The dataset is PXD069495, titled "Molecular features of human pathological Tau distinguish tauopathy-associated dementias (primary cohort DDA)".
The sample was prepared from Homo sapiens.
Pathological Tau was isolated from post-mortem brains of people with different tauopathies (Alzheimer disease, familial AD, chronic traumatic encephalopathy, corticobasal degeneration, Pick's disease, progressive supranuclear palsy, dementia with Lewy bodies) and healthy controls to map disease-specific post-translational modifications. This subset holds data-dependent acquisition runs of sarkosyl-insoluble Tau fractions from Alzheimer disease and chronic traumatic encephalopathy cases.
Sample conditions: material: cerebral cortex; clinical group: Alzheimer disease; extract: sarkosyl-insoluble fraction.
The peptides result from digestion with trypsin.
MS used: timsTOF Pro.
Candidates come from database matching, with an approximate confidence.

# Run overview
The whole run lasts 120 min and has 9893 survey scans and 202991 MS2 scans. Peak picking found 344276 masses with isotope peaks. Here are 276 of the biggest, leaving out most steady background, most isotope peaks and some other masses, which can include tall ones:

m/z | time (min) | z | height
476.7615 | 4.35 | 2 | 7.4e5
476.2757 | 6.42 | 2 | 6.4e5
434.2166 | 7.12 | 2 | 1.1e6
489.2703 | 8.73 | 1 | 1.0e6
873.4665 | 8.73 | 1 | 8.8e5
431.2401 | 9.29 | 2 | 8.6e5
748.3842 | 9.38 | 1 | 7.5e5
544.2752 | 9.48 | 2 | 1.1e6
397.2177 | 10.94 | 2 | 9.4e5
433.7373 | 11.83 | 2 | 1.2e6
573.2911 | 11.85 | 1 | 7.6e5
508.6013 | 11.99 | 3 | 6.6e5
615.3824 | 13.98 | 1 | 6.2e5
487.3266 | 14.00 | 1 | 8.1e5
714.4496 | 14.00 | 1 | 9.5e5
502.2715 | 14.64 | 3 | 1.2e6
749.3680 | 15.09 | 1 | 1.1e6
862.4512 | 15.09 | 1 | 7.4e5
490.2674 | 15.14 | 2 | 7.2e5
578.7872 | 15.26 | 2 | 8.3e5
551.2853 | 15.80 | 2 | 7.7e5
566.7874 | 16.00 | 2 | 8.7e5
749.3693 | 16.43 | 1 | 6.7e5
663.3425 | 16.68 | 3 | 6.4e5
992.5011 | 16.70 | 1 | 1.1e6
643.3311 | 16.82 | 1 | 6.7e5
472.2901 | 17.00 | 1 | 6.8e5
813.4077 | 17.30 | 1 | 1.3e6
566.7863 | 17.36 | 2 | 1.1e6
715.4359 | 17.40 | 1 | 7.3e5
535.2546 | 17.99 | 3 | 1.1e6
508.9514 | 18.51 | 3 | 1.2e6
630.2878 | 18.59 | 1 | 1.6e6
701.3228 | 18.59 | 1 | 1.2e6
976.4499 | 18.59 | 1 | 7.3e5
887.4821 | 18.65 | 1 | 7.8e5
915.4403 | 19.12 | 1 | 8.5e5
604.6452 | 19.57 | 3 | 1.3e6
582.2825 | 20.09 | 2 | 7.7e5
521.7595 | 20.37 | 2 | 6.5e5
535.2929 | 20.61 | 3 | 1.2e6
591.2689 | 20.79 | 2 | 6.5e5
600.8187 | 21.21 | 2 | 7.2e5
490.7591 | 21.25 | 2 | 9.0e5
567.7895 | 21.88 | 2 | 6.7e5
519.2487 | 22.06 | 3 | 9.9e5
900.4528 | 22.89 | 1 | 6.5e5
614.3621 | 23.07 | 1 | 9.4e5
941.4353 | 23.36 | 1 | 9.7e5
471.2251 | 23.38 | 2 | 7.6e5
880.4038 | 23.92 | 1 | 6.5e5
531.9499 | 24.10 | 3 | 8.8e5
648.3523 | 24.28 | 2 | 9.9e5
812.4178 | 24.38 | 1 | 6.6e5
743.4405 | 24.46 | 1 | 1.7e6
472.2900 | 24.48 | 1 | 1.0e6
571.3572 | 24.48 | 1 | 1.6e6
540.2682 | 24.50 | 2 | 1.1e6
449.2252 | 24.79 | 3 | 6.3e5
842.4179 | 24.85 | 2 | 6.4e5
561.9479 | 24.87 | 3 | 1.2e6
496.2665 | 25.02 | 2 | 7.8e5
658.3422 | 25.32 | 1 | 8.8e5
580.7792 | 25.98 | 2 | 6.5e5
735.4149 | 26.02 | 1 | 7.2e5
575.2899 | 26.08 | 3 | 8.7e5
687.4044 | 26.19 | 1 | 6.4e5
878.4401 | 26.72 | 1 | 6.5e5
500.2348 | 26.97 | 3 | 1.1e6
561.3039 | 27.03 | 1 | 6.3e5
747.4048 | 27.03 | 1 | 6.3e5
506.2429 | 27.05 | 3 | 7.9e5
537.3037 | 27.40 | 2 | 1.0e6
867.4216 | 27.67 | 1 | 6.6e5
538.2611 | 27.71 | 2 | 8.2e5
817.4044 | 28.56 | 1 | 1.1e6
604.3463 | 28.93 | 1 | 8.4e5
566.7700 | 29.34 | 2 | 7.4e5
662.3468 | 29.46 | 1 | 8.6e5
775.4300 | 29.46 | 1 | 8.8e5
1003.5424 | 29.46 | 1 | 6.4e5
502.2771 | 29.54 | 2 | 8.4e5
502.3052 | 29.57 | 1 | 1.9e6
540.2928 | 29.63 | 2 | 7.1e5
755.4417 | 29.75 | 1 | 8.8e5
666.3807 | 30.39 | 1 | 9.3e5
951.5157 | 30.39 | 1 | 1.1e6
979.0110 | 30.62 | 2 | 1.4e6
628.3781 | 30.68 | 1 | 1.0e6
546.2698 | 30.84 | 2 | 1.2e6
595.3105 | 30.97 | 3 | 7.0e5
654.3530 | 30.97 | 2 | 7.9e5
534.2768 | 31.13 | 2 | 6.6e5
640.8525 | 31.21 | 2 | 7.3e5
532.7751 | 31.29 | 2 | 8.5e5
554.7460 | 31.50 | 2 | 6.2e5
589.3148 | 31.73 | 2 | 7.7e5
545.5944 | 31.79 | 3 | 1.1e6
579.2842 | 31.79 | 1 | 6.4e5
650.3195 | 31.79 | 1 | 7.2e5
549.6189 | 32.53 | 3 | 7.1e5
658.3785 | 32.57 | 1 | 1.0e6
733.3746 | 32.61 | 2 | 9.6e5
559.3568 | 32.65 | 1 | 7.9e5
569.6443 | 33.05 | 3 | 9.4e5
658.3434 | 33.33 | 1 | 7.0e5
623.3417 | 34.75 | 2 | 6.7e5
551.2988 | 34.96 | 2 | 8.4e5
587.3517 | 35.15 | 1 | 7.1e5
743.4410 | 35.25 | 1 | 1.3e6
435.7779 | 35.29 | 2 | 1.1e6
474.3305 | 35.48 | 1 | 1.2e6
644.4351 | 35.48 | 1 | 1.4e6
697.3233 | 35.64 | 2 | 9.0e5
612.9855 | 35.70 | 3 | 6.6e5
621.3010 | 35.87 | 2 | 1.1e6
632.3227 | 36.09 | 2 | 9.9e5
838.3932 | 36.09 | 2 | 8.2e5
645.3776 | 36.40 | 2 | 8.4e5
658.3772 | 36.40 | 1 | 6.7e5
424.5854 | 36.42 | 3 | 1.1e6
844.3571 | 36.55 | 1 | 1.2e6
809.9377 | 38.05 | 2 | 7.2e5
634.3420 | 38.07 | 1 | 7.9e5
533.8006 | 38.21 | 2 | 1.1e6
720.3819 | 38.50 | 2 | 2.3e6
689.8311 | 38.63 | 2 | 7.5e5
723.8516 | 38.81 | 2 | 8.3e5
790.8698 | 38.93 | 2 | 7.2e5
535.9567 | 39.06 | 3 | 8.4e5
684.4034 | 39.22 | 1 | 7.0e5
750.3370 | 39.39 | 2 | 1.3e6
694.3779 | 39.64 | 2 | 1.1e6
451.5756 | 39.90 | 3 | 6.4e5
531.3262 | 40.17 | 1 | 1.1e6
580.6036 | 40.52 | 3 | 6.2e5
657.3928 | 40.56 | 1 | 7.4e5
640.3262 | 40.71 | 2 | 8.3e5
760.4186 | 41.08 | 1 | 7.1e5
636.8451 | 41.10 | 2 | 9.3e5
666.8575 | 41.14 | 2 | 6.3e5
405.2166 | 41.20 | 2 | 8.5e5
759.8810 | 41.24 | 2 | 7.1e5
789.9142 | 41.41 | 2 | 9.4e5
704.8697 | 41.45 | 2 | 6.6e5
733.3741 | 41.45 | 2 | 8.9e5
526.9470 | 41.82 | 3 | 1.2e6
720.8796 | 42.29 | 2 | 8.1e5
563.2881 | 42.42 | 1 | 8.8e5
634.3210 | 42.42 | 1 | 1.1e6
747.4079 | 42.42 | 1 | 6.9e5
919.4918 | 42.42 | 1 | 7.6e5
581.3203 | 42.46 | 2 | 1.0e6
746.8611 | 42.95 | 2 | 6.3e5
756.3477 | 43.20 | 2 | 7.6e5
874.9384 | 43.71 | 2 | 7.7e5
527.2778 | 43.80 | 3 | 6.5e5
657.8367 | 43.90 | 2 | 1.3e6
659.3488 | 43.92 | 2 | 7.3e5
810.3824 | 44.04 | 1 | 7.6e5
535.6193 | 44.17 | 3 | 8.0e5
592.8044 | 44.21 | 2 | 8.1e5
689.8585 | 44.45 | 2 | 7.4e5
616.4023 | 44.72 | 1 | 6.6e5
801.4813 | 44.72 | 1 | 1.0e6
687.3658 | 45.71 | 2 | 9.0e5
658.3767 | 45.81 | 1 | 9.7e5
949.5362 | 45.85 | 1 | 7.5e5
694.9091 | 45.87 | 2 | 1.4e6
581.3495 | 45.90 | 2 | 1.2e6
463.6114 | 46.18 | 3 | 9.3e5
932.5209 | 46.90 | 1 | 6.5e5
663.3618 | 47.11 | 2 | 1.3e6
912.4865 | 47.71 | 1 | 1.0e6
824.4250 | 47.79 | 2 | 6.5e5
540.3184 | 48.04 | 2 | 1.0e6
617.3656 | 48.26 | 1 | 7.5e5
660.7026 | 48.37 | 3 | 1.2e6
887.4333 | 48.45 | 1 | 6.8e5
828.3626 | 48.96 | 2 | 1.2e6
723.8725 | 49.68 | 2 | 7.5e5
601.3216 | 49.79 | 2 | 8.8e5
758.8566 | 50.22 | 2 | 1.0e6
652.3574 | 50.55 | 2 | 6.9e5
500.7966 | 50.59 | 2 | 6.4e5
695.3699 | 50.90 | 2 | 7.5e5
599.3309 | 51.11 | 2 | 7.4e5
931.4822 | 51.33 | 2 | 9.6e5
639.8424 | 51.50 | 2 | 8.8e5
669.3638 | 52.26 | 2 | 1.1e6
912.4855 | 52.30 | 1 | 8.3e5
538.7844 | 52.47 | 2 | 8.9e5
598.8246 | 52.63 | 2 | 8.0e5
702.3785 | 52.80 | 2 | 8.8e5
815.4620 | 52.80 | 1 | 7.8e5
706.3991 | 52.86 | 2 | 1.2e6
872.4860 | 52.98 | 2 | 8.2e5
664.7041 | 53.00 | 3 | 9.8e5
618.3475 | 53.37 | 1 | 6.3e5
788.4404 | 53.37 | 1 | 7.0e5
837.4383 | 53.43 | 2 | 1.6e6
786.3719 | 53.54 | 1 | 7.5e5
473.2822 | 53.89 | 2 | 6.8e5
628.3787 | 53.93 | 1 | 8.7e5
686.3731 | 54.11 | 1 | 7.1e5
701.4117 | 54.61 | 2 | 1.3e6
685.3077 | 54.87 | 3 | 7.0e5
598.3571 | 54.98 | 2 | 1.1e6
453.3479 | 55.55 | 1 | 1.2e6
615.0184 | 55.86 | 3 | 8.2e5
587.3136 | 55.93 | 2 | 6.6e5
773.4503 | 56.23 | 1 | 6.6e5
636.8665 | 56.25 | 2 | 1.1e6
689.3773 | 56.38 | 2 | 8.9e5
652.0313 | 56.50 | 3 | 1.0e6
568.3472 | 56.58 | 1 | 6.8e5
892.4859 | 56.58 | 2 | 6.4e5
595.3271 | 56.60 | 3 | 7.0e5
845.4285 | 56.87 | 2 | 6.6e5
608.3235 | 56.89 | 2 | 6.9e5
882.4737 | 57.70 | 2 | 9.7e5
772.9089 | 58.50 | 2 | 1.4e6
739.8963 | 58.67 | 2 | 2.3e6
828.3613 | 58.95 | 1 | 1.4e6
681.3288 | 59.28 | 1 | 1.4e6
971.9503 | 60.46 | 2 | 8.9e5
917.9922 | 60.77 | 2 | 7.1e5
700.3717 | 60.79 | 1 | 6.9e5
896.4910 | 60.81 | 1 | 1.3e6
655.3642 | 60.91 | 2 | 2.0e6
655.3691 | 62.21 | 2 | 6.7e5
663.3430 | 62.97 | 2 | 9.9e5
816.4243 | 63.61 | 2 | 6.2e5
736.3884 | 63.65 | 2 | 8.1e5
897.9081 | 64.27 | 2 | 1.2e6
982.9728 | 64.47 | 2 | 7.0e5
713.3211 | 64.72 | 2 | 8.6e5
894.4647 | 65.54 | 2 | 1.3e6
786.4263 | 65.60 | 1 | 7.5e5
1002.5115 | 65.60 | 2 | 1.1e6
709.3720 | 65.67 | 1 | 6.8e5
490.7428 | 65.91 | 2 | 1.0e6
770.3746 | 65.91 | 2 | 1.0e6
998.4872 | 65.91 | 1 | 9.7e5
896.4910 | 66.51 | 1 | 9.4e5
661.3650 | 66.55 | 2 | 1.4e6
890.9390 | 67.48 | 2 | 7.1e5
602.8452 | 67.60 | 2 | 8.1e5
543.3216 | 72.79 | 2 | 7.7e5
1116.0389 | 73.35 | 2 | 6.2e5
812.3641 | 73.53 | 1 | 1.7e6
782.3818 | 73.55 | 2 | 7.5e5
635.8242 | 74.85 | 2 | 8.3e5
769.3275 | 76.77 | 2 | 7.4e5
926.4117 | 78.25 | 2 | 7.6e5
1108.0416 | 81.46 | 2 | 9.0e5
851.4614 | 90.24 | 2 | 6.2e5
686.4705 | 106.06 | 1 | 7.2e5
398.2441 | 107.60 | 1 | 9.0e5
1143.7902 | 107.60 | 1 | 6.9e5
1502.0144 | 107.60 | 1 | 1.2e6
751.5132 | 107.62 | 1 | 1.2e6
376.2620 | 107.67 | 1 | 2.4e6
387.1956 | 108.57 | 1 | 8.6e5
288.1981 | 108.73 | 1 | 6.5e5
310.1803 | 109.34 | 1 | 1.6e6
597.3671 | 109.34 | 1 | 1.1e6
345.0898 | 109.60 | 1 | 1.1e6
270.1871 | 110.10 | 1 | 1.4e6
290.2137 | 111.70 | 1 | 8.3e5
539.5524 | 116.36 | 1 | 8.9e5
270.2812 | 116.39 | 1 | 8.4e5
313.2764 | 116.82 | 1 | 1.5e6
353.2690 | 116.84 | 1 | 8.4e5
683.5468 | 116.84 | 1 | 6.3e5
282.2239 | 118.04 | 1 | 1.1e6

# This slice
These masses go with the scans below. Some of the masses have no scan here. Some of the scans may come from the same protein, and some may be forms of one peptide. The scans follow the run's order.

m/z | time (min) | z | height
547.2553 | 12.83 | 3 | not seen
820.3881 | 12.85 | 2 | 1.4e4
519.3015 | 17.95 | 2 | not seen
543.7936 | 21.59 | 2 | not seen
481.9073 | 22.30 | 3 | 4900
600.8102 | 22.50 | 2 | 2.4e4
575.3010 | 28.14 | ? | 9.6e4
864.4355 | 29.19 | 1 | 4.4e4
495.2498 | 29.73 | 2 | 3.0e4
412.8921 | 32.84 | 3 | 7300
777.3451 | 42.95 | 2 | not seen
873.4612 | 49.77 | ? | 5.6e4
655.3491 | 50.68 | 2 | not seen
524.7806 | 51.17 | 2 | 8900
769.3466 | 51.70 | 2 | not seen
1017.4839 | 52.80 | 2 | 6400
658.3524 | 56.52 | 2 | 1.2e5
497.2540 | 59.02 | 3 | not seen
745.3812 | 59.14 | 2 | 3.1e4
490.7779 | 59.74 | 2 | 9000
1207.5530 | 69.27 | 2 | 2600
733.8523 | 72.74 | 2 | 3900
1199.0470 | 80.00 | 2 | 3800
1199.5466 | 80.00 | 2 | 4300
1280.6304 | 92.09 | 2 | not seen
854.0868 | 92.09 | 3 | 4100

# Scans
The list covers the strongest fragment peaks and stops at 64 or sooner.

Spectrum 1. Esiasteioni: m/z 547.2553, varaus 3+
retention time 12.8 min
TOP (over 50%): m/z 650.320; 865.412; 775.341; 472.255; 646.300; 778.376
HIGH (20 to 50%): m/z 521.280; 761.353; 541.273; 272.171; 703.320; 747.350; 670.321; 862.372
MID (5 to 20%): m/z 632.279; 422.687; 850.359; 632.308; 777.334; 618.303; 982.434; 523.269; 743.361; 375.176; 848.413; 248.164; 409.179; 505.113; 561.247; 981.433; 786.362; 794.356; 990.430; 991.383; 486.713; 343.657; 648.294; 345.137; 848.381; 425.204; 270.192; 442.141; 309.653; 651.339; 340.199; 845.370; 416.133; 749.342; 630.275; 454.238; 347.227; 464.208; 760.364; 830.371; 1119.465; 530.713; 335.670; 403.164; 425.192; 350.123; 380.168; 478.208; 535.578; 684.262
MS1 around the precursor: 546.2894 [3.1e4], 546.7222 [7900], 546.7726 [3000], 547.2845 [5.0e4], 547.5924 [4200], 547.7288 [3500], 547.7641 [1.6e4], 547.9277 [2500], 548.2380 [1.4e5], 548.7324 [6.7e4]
What each peak is: 248.16 = y2+ +TK, 347.23 = y3+ +V, 521.28 = y4+ +C(pam), 650.32 = y5+ +E, 778.38 = y6+ +Q, 865.41 = y7+ +S, 270.19 = b2+ +LR, 472.26 = b4+ +SD, 646.30 = b5+ +C(pam), 775.34 = b6+ +E, 862.37 = b7+ +S, 990.43 = b8+ +Q, 1119.47 = b9+ +E, 632.31 = y5-H2O+, 760.36 = y6-H2O+, 761.35 = y6-NH3+, 848.38 = y7-NH3+, 340.20 = b3-NH3+, 454.24 = b4-H2O+, 422.69 = b7-H2O++, 486.71 = b8-H2O++, 618.30 = a5+, 747.35 = a6+, 403.16 = internal EC(pam)V
Match: LRSDC(pam)ESQEC(pam)VTK (prob. 0.99)
Likely co-fragmented peptide: NMM(ox)AAC(pam)DPR, 2+, precursor 548.23. Ions: 272.17 = y2+, 561.25 = y4+, 632.28 = y5+, 703.32 = y6+, 850.36 = y7+

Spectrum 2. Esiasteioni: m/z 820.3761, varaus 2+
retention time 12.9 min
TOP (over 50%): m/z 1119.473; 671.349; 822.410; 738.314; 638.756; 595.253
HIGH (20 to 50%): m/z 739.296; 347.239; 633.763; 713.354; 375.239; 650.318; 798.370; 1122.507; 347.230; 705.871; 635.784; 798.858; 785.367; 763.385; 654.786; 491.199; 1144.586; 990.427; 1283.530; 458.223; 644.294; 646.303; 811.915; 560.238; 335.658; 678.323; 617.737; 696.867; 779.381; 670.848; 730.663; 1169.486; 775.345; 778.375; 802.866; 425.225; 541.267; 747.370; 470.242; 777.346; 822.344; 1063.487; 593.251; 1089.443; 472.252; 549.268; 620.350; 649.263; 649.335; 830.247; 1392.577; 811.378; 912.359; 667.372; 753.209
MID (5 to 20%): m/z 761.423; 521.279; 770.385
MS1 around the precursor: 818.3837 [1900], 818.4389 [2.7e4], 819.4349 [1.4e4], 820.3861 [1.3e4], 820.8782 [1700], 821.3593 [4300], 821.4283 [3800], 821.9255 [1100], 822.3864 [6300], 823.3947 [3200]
Same neutral mass as scan 1, in a different charge state and at about the same time. Recurring here: that scan's b5+, b6+, b8+, b9+, y3+, y4+, y5+ and y6+.
What each peak is: 347.23 = y3+ +VTK, 521.28 = y4+ +C(pam), 650.32 = y5+ +E, 778.38 = y6+ +Q, 1283.53 = y10+, 472.25 = b4+, 646.30 = b5+ +C(pam), 775.35 = b6+ +E, 990.43 = b8+ +SQ, 1119.47 = b9+ +E, 560.24 = b9++, 1392.58 = b11+ +C(pam)V, 633.76 = y10-NH3++, 638.76 = b10-NH3++, 738.31 = b12-H2O++, 811.38 = parent-H2O++
Match: LRSDC(pam)ESQEC(pam)VTK (prob. 0.99)

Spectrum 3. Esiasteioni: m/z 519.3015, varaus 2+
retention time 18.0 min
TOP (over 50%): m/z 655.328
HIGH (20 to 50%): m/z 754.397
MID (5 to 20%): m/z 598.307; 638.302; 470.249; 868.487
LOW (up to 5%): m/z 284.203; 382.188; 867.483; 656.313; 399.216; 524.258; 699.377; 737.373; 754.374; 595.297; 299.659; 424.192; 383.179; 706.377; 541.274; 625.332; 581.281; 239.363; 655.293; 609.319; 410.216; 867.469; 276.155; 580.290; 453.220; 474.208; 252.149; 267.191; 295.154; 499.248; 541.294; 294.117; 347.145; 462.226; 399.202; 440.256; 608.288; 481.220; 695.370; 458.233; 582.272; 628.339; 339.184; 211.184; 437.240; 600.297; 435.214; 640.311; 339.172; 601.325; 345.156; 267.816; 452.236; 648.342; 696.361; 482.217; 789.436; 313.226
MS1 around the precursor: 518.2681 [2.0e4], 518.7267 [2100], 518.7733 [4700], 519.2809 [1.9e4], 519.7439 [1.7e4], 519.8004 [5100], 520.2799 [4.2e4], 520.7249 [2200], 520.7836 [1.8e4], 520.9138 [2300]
What each peak is: 399.22 = y3+ +SHR, 470.25 = y4+ +A, 541.29 = y5+ +A, 598.31 = y6+ +G, 299.66 = y6++, 655.33 = y7+ +G, 754.40 = y8+ +V, 867.48 = y9+ +L, 295.15 = y2-NH3+, 382.19 = y3-NH3+, 452.24 = y4-H2O+, 453.22 = y4-NH3+, 524.26 = y5-NH3+, 580.29 = y6-H2O+, 581.28 = y6-NH3+, 638.30 = y7-NH3+, 737.37 = y8-NH3+
Match: GLLVGGAASHR (prob. 0.99)

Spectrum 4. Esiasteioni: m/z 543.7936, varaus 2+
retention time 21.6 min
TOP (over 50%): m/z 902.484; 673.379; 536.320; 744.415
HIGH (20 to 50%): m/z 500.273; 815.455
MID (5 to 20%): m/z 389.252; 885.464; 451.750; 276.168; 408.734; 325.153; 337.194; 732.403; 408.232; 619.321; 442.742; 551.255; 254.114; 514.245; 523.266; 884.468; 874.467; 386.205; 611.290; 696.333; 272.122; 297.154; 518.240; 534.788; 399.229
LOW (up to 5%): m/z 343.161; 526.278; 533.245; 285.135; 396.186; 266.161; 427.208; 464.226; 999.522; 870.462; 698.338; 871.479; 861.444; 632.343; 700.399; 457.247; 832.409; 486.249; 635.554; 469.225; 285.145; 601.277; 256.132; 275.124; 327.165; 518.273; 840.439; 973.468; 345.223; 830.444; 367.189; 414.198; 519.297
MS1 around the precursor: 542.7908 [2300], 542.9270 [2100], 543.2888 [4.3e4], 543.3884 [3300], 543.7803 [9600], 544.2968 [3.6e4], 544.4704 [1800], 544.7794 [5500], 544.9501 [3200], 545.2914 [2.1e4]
What each peak is: 276.17 = y2+ +TR, 389.25 = y3+ +I, 536.32 = y4+ +F, 673.38 = y5+ +H, 337.19 = y5++, 744.42 = y6+ +A, 815.46 = y7+ +A, 408.23 = y7++, 902.48 = y8+ +S, 451.75 = y8++, 500.27 = y9++ +P, 272.12 = b3+ +SPS, 343.16 = b4+ +A, 414.20 = b5+ +A, 551.26 = b6+ +H, 519.30 = y4-NH3+, 399.23 = y7-H2O++, 884.47 = y8-H2O+, 885.46 = y8-NH3+, 442.74 = y8-H2O++, 254.11 = b3-H2O+, 325.15 = b4-H2O+, 396.19 = b5-H2O+, 533.25 = b6-H2O+, 386.21 = a5+, 523.27 = a6+, 534.79 = parent-H2O++, 285.14 = internal HF, 327.17 = internal PSAA, 427.21 = internal AAHF, 464.23 = internal PSAAH
Match: SPSAAHFITR (prob. 0.99)

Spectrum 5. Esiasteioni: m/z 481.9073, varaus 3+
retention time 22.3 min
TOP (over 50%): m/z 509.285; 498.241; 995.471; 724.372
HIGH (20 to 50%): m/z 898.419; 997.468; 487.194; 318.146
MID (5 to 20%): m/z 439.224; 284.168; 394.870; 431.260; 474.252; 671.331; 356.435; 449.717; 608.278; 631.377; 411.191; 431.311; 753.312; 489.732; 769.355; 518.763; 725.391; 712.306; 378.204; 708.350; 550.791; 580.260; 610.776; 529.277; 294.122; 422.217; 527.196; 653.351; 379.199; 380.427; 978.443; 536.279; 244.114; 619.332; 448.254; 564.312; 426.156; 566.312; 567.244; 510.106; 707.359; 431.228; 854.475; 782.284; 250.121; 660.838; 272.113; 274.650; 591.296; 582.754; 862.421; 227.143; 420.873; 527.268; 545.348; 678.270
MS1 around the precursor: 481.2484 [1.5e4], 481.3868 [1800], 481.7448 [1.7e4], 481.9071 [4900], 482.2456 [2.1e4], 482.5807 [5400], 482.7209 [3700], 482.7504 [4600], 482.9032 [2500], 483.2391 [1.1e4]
What each peak is: 284.17 = y2+ +HK, 509.29 = y4+ +PQ, 724.37 = y6+ +SQ, 898.42 = y7+ +C(pam), 449.72 = y7++, 995.47 = y8+ +P, 498.24 = y8++, 707.36 = y6-NH3+, 978.44 = y8-NH3+, 489.73 = y8-NH3++, 318.15 = b3-H2O+, 431.23 = b4-H2O+, 487.19 = internal PC(pam)SQ, 712.31 = internal PC(pam)SQPQ
Match: FTSIPC(pam)SQPQHK (prob. 0.90)

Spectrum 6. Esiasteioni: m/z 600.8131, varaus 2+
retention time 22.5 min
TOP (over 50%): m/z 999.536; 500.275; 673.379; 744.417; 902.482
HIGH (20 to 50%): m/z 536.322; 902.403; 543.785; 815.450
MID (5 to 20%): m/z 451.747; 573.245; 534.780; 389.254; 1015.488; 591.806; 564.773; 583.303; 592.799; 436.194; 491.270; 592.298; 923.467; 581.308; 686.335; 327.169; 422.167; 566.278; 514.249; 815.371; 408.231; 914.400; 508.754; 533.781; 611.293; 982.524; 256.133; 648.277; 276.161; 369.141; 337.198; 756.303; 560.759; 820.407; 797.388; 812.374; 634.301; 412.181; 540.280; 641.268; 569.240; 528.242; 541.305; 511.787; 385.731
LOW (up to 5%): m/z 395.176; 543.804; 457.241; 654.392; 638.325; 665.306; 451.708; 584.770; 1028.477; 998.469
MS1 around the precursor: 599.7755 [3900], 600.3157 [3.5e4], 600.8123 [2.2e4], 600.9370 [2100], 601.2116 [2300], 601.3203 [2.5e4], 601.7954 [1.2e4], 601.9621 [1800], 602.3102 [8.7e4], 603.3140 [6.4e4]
Relative to scan 4, the neutral mass is about 114.04 Da heavier. The peaks in common include scan 4's y5+, y5++, y6+, y7+, y7++, y8+, y8++ and y9++. Shifted by that mass: scan 4's b5+ to 528.24 (b6+ here), b6+ to 665.31 (b7+ here).
What each peak is: 276.16 = y2+ +TR, 389.25 = y3+ +I, 536.32 = y4+ +F, 673.38 = y5+ +H, 337.20 = y5++, 744.42 = y6+ +A, 815.45 = y7+ +A, 408.23 = y7++, 902.48 = y8+ +S, 451.75 = y8++, 999.54 = y9+ +P, 500.28 = y9++, 543.79 = y10++ +S, 528.24 = b6+, 665.31 = b7+ +H, 812.37 = b8+ +F, 982.52 = y9-NH3+, 491.27 = y9-H2O++, 534.78 = y10-H2O++, 369.14 = b4-NH3+, 648.28 = b7-NH3+, 591.81 = parent-H2O++, 592.30 = parent-NH3++, 327.17 = internal PSAA, 611.29 = internal PSAAHF, 592.80 = parent-NH3++ isotope
Match: NSPSAAHFITR (prob. 0.99)

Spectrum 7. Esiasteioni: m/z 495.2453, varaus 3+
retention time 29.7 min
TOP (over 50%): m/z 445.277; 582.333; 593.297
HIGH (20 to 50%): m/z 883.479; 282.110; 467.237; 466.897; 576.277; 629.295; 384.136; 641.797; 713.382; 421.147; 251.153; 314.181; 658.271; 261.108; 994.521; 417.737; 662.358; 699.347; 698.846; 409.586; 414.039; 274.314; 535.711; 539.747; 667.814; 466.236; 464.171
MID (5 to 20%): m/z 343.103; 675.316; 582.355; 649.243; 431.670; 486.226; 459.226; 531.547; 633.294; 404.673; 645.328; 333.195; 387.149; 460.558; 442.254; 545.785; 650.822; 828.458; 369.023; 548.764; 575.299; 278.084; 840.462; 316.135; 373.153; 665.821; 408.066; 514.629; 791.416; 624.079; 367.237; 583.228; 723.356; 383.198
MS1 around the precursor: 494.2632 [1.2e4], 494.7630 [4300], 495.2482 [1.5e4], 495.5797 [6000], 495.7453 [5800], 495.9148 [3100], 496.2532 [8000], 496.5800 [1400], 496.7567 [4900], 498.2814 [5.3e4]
What each peak is: 445.28 = y4+, 582.33 = y5+ +H, 713.38 = y6+ +M, 883.48 = y8+ +GL, 593.30 = y10++ +C(pam)Q, 698.85 = y12++ +PN, 466.24 = y12+++, 658.27 = b6+, 314.18 = y3-H2O+, 994.52 = y9-NH3+, 641.80 = y11-NH3++, 282.11 = b3-NH3+, 583.23 = b5-H2O+, 699.35 = y12++ isotope
Match: SPNC(pam)QGLMHLQGK (prob. 0.99)

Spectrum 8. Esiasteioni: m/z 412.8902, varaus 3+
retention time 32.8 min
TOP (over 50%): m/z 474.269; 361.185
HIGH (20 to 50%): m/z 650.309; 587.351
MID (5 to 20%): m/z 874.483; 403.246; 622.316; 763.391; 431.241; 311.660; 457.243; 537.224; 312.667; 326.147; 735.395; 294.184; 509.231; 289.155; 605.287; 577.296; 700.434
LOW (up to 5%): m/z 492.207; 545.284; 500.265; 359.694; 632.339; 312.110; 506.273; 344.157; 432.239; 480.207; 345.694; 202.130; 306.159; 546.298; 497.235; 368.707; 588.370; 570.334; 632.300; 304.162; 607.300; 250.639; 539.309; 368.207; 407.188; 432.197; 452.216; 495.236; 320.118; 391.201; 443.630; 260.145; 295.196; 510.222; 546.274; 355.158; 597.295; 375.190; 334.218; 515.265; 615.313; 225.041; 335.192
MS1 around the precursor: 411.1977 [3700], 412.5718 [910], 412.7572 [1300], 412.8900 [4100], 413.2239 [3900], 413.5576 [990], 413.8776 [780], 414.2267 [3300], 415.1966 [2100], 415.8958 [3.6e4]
What each peak is: 304.16 = y2+ +ER, 361.19 = y3+ +G, 474.27 = y4+ +L, 587.35 = y5+ +L, 294.18 = y5++, 700.43 = y6+ +L, 874.48 = y7+ +C(pam), 506.27 = y8++ +H, 537.22 = b5+, 650.31 = b6+ +L, 763.39 = b7+ +L, 344.16 = y3-NH3+, 457.24 = y4-NH3+, 570.33 = y5-NH3+, 632.30 = b6-H2O+, 509.23 = a5+, 622.32 = a6+, 735.40 = a7+, 306.16 = internal PAH, 312.11 = internal HC(pam)
Match: GPAHC(pam)LLLGER (prob. 0.99)

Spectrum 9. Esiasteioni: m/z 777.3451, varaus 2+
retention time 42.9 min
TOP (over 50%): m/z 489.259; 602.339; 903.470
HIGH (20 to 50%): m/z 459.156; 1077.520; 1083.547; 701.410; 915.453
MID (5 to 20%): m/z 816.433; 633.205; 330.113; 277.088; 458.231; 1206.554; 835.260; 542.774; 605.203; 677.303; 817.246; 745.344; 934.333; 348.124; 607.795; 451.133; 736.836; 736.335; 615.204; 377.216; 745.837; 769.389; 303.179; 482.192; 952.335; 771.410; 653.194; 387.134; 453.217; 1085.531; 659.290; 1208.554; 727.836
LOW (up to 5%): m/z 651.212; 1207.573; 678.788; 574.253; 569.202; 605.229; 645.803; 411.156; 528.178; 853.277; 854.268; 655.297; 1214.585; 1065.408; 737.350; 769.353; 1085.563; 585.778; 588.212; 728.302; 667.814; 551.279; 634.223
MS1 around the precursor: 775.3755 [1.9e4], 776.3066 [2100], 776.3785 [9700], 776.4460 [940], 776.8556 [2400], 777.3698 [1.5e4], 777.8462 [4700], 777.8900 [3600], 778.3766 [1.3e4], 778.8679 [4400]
What each peak is: 303.18 = y2+ +QR, 489.26 = y3+ +W, 602.34 = y4+ +I, 701.41 = y5+ +V, 816.43 = y6+ +D, 903.47 = y7+ +S, 1077.52 = y8+ +C(pam), 1206.55 = y9+ +E, 677.30 = y10++ +M(ox), 348.12 = b3+ +EAM(ox), 651.21 = b5+ +EC(pam), 853.28 = b7+ +SD, 952.34 = b8+ +V, 1065.41 = b9+ +I, 330.11 = b3-H2O+, 459.16 = b4-H2O+, 633.21 = b5-H2O+, 835.26 = b7-H2O+, 934.33 = b8-H2O+, 745.34 = parent-CH4SO++, 277.09 = internal M(ox)E, 451.13 = internal M(ox)EC(pam)
Match: EAM(ox)EC(pam)SDVIWQR (prob. 0.99)

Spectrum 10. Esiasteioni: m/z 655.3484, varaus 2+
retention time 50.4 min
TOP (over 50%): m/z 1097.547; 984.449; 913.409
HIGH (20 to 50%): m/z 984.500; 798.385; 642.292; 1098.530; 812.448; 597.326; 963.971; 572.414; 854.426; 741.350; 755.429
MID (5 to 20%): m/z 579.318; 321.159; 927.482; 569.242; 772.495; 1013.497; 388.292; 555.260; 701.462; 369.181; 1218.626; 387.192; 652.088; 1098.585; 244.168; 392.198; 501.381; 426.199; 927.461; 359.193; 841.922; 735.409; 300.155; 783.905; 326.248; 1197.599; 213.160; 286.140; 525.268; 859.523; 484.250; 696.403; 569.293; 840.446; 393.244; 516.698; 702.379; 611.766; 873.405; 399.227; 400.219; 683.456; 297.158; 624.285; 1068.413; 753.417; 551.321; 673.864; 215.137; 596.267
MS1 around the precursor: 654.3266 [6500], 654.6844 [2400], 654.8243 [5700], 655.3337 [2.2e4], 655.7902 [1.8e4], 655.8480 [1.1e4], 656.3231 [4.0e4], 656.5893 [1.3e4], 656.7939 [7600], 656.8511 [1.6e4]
What each peak is: 321.16 = y2+ +C(pam)K, 392.20 = y3+ +A, 555.26 = y4+ +Y, 642.29 = y5+ +S, 741.35 = y6+ +V, 798.39 = y7+ +G, 913.41 = y8+ +D, 984.45 = y9+ +A, 1097.55 = y10+ +L, 213.16 = b2+ +LV, 326.25 = b3+ +L, 755.43 = b8+, 624.29 = y5-H2O+, 551.32 = b6-H2O+, 300.16 = internal LAD, 399.23 = internal VLAD
Match: LVLADGVSYAC(pam)K (prob. 0.99)

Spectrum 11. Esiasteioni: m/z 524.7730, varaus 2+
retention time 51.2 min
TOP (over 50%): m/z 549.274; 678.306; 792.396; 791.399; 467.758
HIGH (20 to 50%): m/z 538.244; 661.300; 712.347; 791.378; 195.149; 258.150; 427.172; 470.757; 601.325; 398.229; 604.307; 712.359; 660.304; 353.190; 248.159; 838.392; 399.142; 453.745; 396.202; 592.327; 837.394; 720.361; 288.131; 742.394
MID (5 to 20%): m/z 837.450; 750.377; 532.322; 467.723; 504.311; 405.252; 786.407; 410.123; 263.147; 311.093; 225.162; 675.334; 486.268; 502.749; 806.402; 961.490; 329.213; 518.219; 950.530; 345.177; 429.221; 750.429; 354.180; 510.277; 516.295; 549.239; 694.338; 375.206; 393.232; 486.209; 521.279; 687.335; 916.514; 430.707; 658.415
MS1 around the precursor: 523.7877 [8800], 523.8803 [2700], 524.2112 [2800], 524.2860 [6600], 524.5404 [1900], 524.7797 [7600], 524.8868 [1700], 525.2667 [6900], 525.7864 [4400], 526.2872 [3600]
What each peak is: 549.27 = y4+, 678.31 = y5+ +E, 791.40 = y6+ +L, 396.20 = y6++, 961.49 = y8+ +GL, 258.15 = b3+ +SGL, 345.18 = y3-H2O+, 660.30 = y5-H2O+, 661.30 = y5-NH3+
Match: SGLLEWESK (prob. 0.95)

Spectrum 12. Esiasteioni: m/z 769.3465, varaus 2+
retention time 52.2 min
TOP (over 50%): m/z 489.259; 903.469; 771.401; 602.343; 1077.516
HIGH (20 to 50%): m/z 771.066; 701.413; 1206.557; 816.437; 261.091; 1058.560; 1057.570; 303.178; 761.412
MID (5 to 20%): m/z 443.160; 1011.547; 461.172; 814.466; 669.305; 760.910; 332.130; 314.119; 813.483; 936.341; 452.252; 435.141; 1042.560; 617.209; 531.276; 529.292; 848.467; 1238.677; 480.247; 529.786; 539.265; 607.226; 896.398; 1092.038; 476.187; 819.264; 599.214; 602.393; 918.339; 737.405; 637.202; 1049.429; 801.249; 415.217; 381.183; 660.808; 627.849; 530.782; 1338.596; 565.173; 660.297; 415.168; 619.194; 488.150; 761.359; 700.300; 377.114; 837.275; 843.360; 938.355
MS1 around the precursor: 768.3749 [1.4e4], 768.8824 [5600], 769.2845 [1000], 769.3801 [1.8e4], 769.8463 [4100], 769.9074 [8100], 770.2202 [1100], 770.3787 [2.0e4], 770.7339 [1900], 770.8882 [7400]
Compared with scan 9, this peptide measures about 16.00 Da lighter. The peaks in common include scan 9's y2+, y3+, y4+, y5+, y6+, y7+, y8+ and y9+. Shifted by that mass, divided by the ion's charge: scan 9's b3+ to 332.13, b7+ to 837.28, b8+ to 936.34, b9+ to 1049.43, y10++ to 669.31.
What each peak is: 303.18 = y2+ +QR, 489.26 = y3+ +W, 602.34 = y4+ +I, 701.41 = y5+ +V, 816.44 = y6+ +D, 903.47 = y7+ +S, 1077.52 = y8+ +C(pam), 539.27 = y8++, 1206.56 = y9+ +E, 669.31 = y10++ +M, 332.13 = b3+ +EAM, 461.17 = b4+ +E, 837.28 = b7+ +C(pam)SD, 936.34 = b8+ +V, 1049.43 = b9+ +I, 660.30 = y10-H2O++, 314.12 = b3-H2O+, 443.16 = b4-H2O+, 617.21 = b5-H2O+, 819.26 = b7-H2O+, 918.34 = b8-H2O+, 261.09 = internal ME, 377.11 = internal C(pam)SD, 415.22 = internal SDVI, 435.14 = internal MEC(pam)
Match: EAMEC(pam)SDVIWQR (prob. 0.99)

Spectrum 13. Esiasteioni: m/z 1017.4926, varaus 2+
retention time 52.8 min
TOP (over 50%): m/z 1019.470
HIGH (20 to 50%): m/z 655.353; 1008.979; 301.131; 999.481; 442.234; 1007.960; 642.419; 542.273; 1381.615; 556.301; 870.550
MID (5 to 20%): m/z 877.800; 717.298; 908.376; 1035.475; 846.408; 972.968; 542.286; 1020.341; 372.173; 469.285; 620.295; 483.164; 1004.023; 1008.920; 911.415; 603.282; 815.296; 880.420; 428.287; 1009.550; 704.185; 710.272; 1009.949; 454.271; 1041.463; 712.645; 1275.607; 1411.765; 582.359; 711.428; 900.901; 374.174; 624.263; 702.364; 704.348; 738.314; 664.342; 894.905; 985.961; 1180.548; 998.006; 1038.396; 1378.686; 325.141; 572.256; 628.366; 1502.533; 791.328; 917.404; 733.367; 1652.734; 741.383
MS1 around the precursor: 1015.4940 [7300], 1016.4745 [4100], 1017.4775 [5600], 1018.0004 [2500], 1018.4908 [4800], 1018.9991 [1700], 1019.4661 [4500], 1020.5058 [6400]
What each peak is: 301.13 = b2+ +YH, 372.17 = b3+ +A, 542.27 = b5+ +AV, 655.35 = b6+ +L, 894.91 = b16++, 1008.98 = parent-NH3++
Match: YHAAVLTNSAEWEAAC(pam)VK (prob. 0.90)

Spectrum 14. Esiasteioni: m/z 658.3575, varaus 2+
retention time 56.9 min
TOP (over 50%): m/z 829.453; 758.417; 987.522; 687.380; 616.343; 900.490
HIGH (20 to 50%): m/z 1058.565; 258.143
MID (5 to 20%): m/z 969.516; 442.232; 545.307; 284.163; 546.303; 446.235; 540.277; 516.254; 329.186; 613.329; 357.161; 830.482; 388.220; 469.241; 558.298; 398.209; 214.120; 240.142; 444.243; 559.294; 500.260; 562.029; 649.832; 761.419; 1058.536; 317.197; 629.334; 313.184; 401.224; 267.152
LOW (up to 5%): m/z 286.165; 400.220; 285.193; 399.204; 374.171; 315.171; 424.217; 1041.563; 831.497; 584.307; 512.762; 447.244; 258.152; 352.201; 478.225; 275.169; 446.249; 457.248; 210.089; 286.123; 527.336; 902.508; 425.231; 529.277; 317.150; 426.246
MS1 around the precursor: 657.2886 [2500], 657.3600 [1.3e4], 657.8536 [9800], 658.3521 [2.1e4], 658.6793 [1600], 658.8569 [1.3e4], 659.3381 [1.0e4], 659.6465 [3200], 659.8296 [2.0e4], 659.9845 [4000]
What each peak is: 317.20 = y3+ +AAR, 446.24 = y4+ +E, 545.31 = y5+ +V, 616.34 = y6+ +A, 687.38 = y7+ +A, 758.42 = y8+ +A, 829.45 = y9+ +A, 900.49 = y10+ +A, 987.52 = y11+ +S, 1058.57 = y12+ +A, 258.14 = b3+ +SGI, 329.19 = b4+ +A, 558.30 = b7+ +SAA, 629.33 = b8+ +A, 442.23 = y10-NH3++, 969.52 = y11-H2O+, 398.21 = b5-H2O+, 469.24 = b6-H2O+, 540.28 = b7-H2O+, 649.83 = parent-NH3++, 214.12 = internal AAA
Match: SGIASAAAAAVEAAR (prob. 0.99)

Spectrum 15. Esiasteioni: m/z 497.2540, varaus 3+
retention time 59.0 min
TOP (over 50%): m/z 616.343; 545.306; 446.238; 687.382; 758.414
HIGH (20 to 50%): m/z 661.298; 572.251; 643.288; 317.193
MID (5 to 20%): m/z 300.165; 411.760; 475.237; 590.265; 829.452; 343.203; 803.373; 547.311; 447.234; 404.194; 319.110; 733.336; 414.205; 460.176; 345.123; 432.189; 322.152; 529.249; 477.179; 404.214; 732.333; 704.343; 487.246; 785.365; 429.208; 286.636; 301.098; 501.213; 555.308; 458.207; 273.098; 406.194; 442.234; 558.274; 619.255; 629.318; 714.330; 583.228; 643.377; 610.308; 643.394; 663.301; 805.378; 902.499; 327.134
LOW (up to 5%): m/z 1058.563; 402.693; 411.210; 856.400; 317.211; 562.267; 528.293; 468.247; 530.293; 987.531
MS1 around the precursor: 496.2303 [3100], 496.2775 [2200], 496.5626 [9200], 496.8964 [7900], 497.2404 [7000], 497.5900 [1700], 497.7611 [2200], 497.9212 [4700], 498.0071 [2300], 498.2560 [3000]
Compared with scan 14, the neutral mass is about 174.04 Da heavier. Shared peaks include scan 14's y4+, y5+, y6+, y7+, y8+, y9+, y11+ and y12+. Shifted by that mass: scan 14's b3+ to 432.19 (b4+ here), b7+ to 732.33 (b8+ here), b8+ to 803.37 (b9+ here).
What each peak is: 317.19 = y3+ +AAR, 446.24 = y4+ +E, 545.31 = y5+ +V, 616.34 = y6+ +A, 687.38 = y7+ +A, 758.41 = y8+ +A, 829.45 = y9+ +A, 987.53 = y11+ +SA, 1058.56 = y12+ +A, 319.11 = b3+ +C(pam)SG, 432.19 = b4+ +I, 590.27 = b6+ +AS, 661.30 = b7+ +A, 732.33 = b8+ +A, 803.37 = b9+ +A, 300.17 = y3-NH3+, 429.21 = y4-NH3+, 442.23 = y10-NH3++, 301.10 = b3-H2O+, 572.25 = b6-H2O+, 643.29 = b7-H2O+, 714.33 = b8-H2O+, 785.37 = b9-H2O+, 856.40 = b10-H2O+, 562.27 = a6+, 704.34 = a8+
Match: C(pam)SGIASAAAAAVEAAR (prob. 0.99)

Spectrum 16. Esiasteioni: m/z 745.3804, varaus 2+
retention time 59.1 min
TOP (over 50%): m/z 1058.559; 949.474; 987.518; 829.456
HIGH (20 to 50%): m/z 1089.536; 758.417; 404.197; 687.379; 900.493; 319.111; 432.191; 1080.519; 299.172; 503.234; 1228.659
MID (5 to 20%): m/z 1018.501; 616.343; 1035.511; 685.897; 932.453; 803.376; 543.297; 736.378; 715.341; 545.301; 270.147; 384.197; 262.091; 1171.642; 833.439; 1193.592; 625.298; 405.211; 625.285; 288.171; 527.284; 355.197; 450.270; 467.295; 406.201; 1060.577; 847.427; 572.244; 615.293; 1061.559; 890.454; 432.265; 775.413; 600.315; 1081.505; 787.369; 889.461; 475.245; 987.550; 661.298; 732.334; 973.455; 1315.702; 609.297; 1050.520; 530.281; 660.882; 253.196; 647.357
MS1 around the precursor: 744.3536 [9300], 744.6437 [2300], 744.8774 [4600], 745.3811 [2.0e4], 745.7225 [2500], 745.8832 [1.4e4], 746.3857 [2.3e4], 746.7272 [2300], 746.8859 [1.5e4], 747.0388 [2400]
The same neutral mass as scan 15, in a different charge state and at about the same time. The peaks in common include that scan's b9+, y5+, y6+, y7+, y8+, y9+, y11+ and y12+.
What each peak is: 545.30 = y5+, 616.34 = y6+ +A, 687.38 = y7+ +A, 758.42 = y8+ +A, 829.46 = y9+ +A, 900.49 = y10+ +A, 987.52 = y11+ +S, 1058.56 = y12+ +A, 1171.64 = y13+ +I, 1228.66 = y14+ +G, 1315.70 = y15+ +S, 319.11 = b3+ +C(pam)SG, 432.19 = b4+ +I, 503.23 = b5+ +A, 661.30 = b7+ +SA, 732.33 = b8+ +A, 803.38 = b9+ +A, 572.24 = b6-H2O+, 404.20 = a4+, 736.38 = parent-H2O++
Match: C(pam)SGIASAAAAAVEAAR (prob. 0.99)

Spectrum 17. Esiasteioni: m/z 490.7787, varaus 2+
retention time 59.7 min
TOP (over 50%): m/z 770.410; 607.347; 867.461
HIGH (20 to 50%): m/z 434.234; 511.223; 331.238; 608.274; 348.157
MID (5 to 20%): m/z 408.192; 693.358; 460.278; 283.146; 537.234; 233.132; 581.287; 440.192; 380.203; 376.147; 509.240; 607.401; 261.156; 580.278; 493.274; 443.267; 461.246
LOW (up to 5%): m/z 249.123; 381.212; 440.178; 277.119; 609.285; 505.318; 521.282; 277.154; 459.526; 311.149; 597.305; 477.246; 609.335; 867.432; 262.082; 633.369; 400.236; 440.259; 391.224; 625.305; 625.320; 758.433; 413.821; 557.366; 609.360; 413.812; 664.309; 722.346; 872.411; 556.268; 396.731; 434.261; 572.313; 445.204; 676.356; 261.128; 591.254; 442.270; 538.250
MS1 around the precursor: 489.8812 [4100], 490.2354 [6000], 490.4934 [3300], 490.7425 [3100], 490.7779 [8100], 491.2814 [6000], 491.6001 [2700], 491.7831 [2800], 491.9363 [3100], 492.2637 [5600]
What each peak is: 331.24 = y3+ +ALK, 460.28 = y4+ +E, 607.35 = y5+ +F, 770.41 = y6+ +Y, 867.46 = y7+ +P, 434.23 = y7++, 521.28 = b4+, 442.27 = y4-H2O+, 249.12 = internal FE-CO, 277.12 = internal FE, 348.16 = internal FEA, 408.19 = internal PYF, 511.22 = internal YFEA, 537.23 = internal PYFE, 608.27 = internal PYFEA
Match: IPYFEALK (prob. 0.99)

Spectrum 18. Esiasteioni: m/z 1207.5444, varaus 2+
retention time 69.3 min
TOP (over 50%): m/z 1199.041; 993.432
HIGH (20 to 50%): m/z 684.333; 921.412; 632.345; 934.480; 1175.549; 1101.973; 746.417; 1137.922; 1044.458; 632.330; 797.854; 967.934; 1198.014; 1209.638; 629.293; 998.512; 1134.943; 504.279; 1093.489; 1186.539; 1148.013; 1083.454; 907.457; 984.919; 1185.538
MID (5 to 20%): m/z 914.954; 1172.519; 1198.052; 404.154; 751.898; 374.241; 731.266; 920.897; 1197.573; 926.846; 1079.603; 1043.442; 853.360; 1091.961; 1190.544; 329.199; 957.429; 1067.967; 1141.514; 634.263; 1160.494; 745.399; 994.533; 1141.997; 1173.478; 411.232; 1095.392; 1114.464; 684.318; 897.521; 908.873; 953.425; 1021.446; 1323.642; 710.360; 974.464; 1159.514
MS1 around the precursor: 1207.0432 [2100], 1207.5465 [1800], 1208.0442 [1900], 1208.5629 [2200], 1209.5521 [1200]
What each peak is: 374.24 = y3+ +INK, 632.33 = y5+ +EE, 745.40 = y6+ +L, 1323.64 = y11+, 993.43 = y16++, 984.92 = y16-NH3++, 1142.00 = y19-H2O++, 411.23 = b4-H2O+, 1175.55 = parent-CH4SO++, 1199.04 = parent-NH3++
Match: IVDTPC(pam)N(deam)EM(ox)NTDTFLEEINK (prob. 0.60)

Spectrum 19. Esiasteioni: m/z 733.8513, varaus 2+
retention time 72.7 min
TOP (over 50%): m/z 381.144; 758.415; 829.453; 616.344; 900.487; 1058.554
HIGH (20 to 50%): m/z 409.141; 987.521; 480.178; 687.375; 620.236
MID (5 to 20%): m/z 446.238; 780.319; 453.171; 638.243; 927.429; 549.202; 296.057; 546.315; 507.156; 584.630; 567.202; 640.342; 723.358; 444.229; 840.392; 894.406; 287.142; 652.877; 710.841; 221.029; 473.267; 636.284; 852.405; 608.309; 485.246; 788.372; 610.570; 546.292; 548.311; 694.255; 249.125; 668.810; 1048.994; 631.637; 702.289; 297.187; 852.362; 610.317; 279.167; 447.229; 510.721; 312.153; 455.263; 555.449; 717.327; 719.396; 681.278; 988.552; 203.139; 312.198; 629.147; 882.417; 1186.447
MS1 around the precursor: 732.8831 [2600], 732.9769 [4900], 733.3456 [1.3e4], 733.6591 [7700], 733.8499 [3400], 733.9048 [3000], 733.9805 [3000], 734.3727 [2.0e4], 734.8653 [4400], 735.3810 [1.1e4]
Compared with scan 15, the neutral mass is about 23.05 Da lighter. The peaks in common include scan 15's y4+, y6+, y7+, y8+, y9+, y11+ and y12+. Moved by the same mass: scan 15's b3+ to 296.06, b4+ to 409.14, b6+ to 567.20, b7+ to 638.24, b9+ to 780.32.
What each peak is: 446.24 = y4+, 616.34 = y6+ +AV, 687.38 = y7+ +A, 758.42 = y8+ +A, 829.45 = y9+ +A, 900.49 = y10+ +A, 987.52 = y11+ +S, 1058.55 = y12+ +A, 296.06 = b3+ +C(triox)SG, 409.14 = b4+ +I, 480.18 = b5+ +A, 567.20 = b6+ +S, 638.24 = b7+ +A, 780.32 = b9+ +AA, 549.20 = b6-H2O+, 620.24 = b7-H2O+, 381.14 = a4+
Match: C(triox)SGIASAAAAAVEAAR (prob. 0.85)

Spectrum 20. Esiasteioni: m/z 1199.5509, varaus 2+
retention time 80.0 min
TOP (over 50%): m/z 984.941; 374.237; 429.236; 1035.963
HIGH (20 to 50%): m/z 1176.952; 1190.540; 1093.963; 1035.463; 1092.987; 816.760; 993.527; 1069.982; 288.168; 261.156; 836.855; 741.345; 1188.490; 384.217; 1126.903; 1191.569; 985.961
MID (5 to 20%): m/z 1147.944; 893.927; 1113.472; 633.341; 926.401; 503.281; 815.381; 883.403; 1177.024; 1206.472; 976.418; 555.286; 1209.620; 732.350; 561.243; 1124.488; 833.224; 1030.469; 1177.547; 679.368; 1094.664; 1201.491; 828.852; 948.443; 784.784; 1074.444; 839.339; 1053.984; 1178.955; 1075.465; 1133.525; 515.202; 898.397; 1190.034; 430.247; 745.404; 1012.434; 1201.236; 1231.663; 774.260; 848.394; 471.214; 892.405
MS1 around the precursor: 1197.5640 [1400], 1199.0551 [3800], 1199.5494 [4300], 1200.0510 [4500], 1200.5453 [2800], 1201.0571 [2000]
What each peak is: 261.16 = y2+ +NK, 374.24 = y3+ +I, 503.28 = y4+ +E, 745.40 = y6+ +LE, 993.53 = y8+ +TF, 1209.62 = y10+ +TD, 984.94 = y16++, 1035.46 = y17++ +T, 1092.99 = y18++ +D, 429.24 = b4+, 1074.44 = b9+, 1188.49 = b10+ +N, 1191.57 = y10-H2O+, 976.42 = y16-NH3++, 1133.53 = y19-H2O++, 926.40 = b8-NH3+, 1190.03 = parent-H2O++, 1190.54 = parent-NH3++, 1035.96 = y17++ isotope
Match: IVDTPC(pam)NEMNTDTFLEEINK as its M+1 isotope (prob. 0.70)

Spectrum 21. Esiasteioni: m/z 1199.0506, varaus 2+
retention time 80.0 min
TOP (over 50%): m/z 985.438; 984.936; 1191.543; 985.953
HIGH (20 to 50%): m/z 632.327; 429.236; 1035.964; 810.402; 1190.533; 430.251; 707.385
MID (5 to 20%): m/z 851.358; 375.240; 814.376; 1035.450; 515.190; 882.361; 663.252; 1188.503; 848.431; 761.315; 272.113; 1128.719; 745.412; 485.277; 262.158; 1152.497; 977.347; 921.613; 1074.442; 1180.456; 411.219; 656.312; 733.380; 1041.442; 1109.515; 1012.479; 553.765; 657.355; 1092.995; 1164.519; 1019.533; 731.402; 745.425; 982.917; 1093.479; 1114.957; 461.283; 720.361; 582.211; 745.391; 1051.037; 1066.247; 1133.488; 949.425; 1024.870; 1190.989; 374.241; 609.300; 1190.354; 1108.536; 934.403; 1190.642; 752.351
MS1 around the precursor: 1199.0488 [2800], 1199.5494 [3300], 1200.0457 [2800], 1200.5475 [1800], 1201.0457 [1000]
What each peak is: 374.24 = y3+ +INK, 632.33 = y5+ +EE, 745.41 = y6+ +L, 1108.54 = y9+ +DTF, 984.94 = y16++, 1035.45 = y17++ +T, 429.24 = b4+, 814.38 = b7+ +PC(pam)N, 1188.50 = b10+ +EMN, 485.28 = y4-H2O+, 1133.49 = y19-H2O++, 411.22 = b4-H2O+, 1190.53 = parent-NH3++, 515.19 = internal PC(pam)NE, 985.44 = y16++ isotope
Match: IVDTPC(pam)NEMNTDTFLEEINK (prob. 0.99)

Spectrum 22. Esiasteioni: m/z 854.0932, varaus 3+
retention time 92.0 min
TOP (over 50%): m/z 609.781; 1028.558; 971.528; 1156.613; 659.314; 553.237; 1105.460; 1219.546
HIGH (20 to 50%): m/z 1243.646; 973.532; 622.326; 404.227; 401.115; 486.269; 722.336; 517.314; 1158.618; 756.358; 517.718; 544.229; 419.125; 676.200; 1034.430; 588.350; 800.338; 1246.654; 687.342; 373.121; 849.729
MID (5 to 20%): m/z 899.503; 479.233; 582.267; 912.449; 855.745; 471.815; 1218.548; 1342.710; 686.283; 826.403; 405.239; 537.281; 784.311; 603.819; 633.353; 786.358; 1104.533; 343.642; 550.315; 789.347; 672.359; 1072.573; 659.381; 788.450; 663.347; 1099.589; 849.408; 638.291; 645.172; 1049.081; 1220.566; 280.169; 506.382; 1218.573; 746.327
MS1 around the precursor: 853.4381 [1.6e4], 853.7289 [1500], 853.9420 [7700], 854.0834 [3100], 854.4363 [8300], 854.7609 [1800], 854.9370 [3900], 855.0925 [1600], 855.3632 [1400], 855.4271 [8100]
What each peak is: 404.23 = y3+ +WAK, 517.31 = y4+ +L, 588.35 = y5+ +A, 659.38 = y6+ +A, 971.53 = y9+ +PSQ, 486.27 = y9++, 1028.56 = y10+ +G, 1099.59 = y11+ +A, 1156.61 = y12+ +G, 1243.65 = y13+ +S, 622.33 = y13++, 1342.71 = y14+ +V, 419.13 = b3+ +EDC(pam), 686.28 = b6+ +PGL, 1034.43 = b9+ +NYA, 1105.46 = b10+ +A, 1218.55 = b11+ +L, 663.35 = y14-NH3++, 401.12 = b3-H2O+
Match: EDC(pam)PGLNYAALVSGAGPSQAALWAK (prob. 0.99)

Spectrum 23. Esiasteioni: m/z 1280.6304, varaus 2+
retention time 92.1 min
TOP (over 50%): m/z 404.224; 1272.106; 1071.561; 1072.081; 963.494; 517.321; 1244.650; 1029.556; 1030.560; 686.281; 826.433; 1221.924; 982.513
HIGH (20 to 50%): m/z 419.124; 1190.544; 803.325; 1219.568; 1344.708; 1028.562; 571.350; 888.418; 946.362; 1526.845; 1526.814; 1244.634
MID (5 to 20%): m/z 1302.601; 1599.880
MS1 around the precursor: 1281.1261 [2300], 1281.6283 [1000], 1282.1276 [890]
Same neutral mass as scan 22, in a different charge state and at about the same time. The peaks in common include scan 22's b3+, b6+, y3+, y4+ and y10+.
What each peak is: 404.22 = y3+ +WAK, 517.32 = y4+ +L, 1028.56 = y10+, 1526.85 = y16+, 1071.56 = y22++, 419.12 = b3+ +EDC(pam), 686.28 = b6+ +PGL, 946.36 = b8-NH3+, 1272.11 = parent-NH3++
Match: EDC(pam)PGLNYAALVSGAGPSQAALWAK (prob. 0.90)

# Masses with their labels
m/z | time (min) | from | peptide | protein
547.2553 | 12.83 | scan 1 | LRSDC(pam)ESQEC(pam)VTK | LANCL2
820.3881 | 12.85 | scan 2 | LRSDC(pam)ESQEC(pam)VTK | LANCL2
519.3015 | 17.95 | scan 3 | GLLVGGAASHR | QPRT
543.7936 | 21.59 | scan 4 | SPSAAHFITR | NPEPL1
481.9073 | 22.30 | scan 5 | FTSIPC(pam)SQPQHK | ARHGAP35
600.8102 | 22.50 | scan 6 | NSPSAAHFITR | NPEPL1
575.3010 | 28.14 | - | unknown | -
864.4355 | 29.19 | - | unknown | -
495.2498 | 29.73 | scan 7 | SPNC(pam)QGLMHLQGK | WDR82
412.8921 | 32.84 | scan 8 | GPAHC(pam)LLLGER | QPRT
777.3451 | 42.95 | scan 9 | EAM(ox)EC(pam)SDVIWQR | LANCL2
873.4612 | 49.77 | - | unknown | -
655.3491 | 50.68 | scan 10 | LVLADGVSYAC(pam)K | NPEPL1
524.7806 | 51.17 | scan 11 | SGLLEWESK | HNRNPL
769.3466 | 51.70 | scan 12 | EAMEC(pam)SDVIWQR | LANCL2
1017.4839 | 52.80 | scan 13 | YHAAVLTNSAEWEAAC(pam)VK | NPEPL1
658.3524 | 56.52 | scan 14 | SGIASAAAAAVEAAR | QPRT
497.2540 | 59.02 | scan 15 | C(pam)SGIASAAAAAVEAAR | QPRT
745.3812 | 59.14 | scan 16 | C(pam)SGIASAAAAAVEAAR | QPRT
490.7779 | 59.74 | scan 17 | IPYFEALK | ARHGAP35
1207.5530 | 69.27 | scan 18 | IVDTPC(pam)N(deam)EM(ox)NTDTFLEEINK (uncertain) | NPEPL1, if the peptide is right
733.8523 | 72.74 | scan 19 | C(triox)SGIASAAAAAVEAAR | QPRT
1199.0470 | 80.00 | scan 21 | IVDTPC(pam)NEMNTDTFLEEINK | NPEPL1
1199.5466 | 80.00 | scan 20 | IVDTPC(pam)NEMNTDTFLEEINK as its M+1 isotope (uncertain) | NPEPL1, if the peptide is right
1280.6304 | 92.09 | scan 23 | EDC(pam)PGLNYAALVSGAGPSQAALWAK | QPRT
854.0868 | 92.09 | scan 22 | EDC(pam)PGLNYAALVSGAGPSQAALWAK | QPRT

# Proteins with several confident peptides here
- Scans 1, 2, 9 and 12: 2 peptides of LanC-like protein 2 (LANCL2, Q9NS86). These scans cover residues 165-177 and 346-357 of its 450 residues.
- Scans 3, 8, 14, 15, 16, 19, 22 and 23: 5 peptides of Nicotinate-nucleotide pyrophosphorylase [carboxylating] (QPRT, Q15274). These scans cover residues 25-49, 92-102, 111-126 and 151-161 of its 297 residues.
- Scans 4, 6, 10, 13 and 21: 5 peptides of Probable aminopeptidase NPEPL1 (NPEPL1, Q8NDH3). These scans cover residues 87-97, 184-203, 347-358 and 382-399 of its 523 residues. Scans 18 and 20 may belong here too.
- Scans 5 and 17: 2 peptides of Rho GTPase-activating protein 35 (ARHGAP35, Q9NRY4). These scans cover residues 257-264 and 919-930 of its 1499 residues.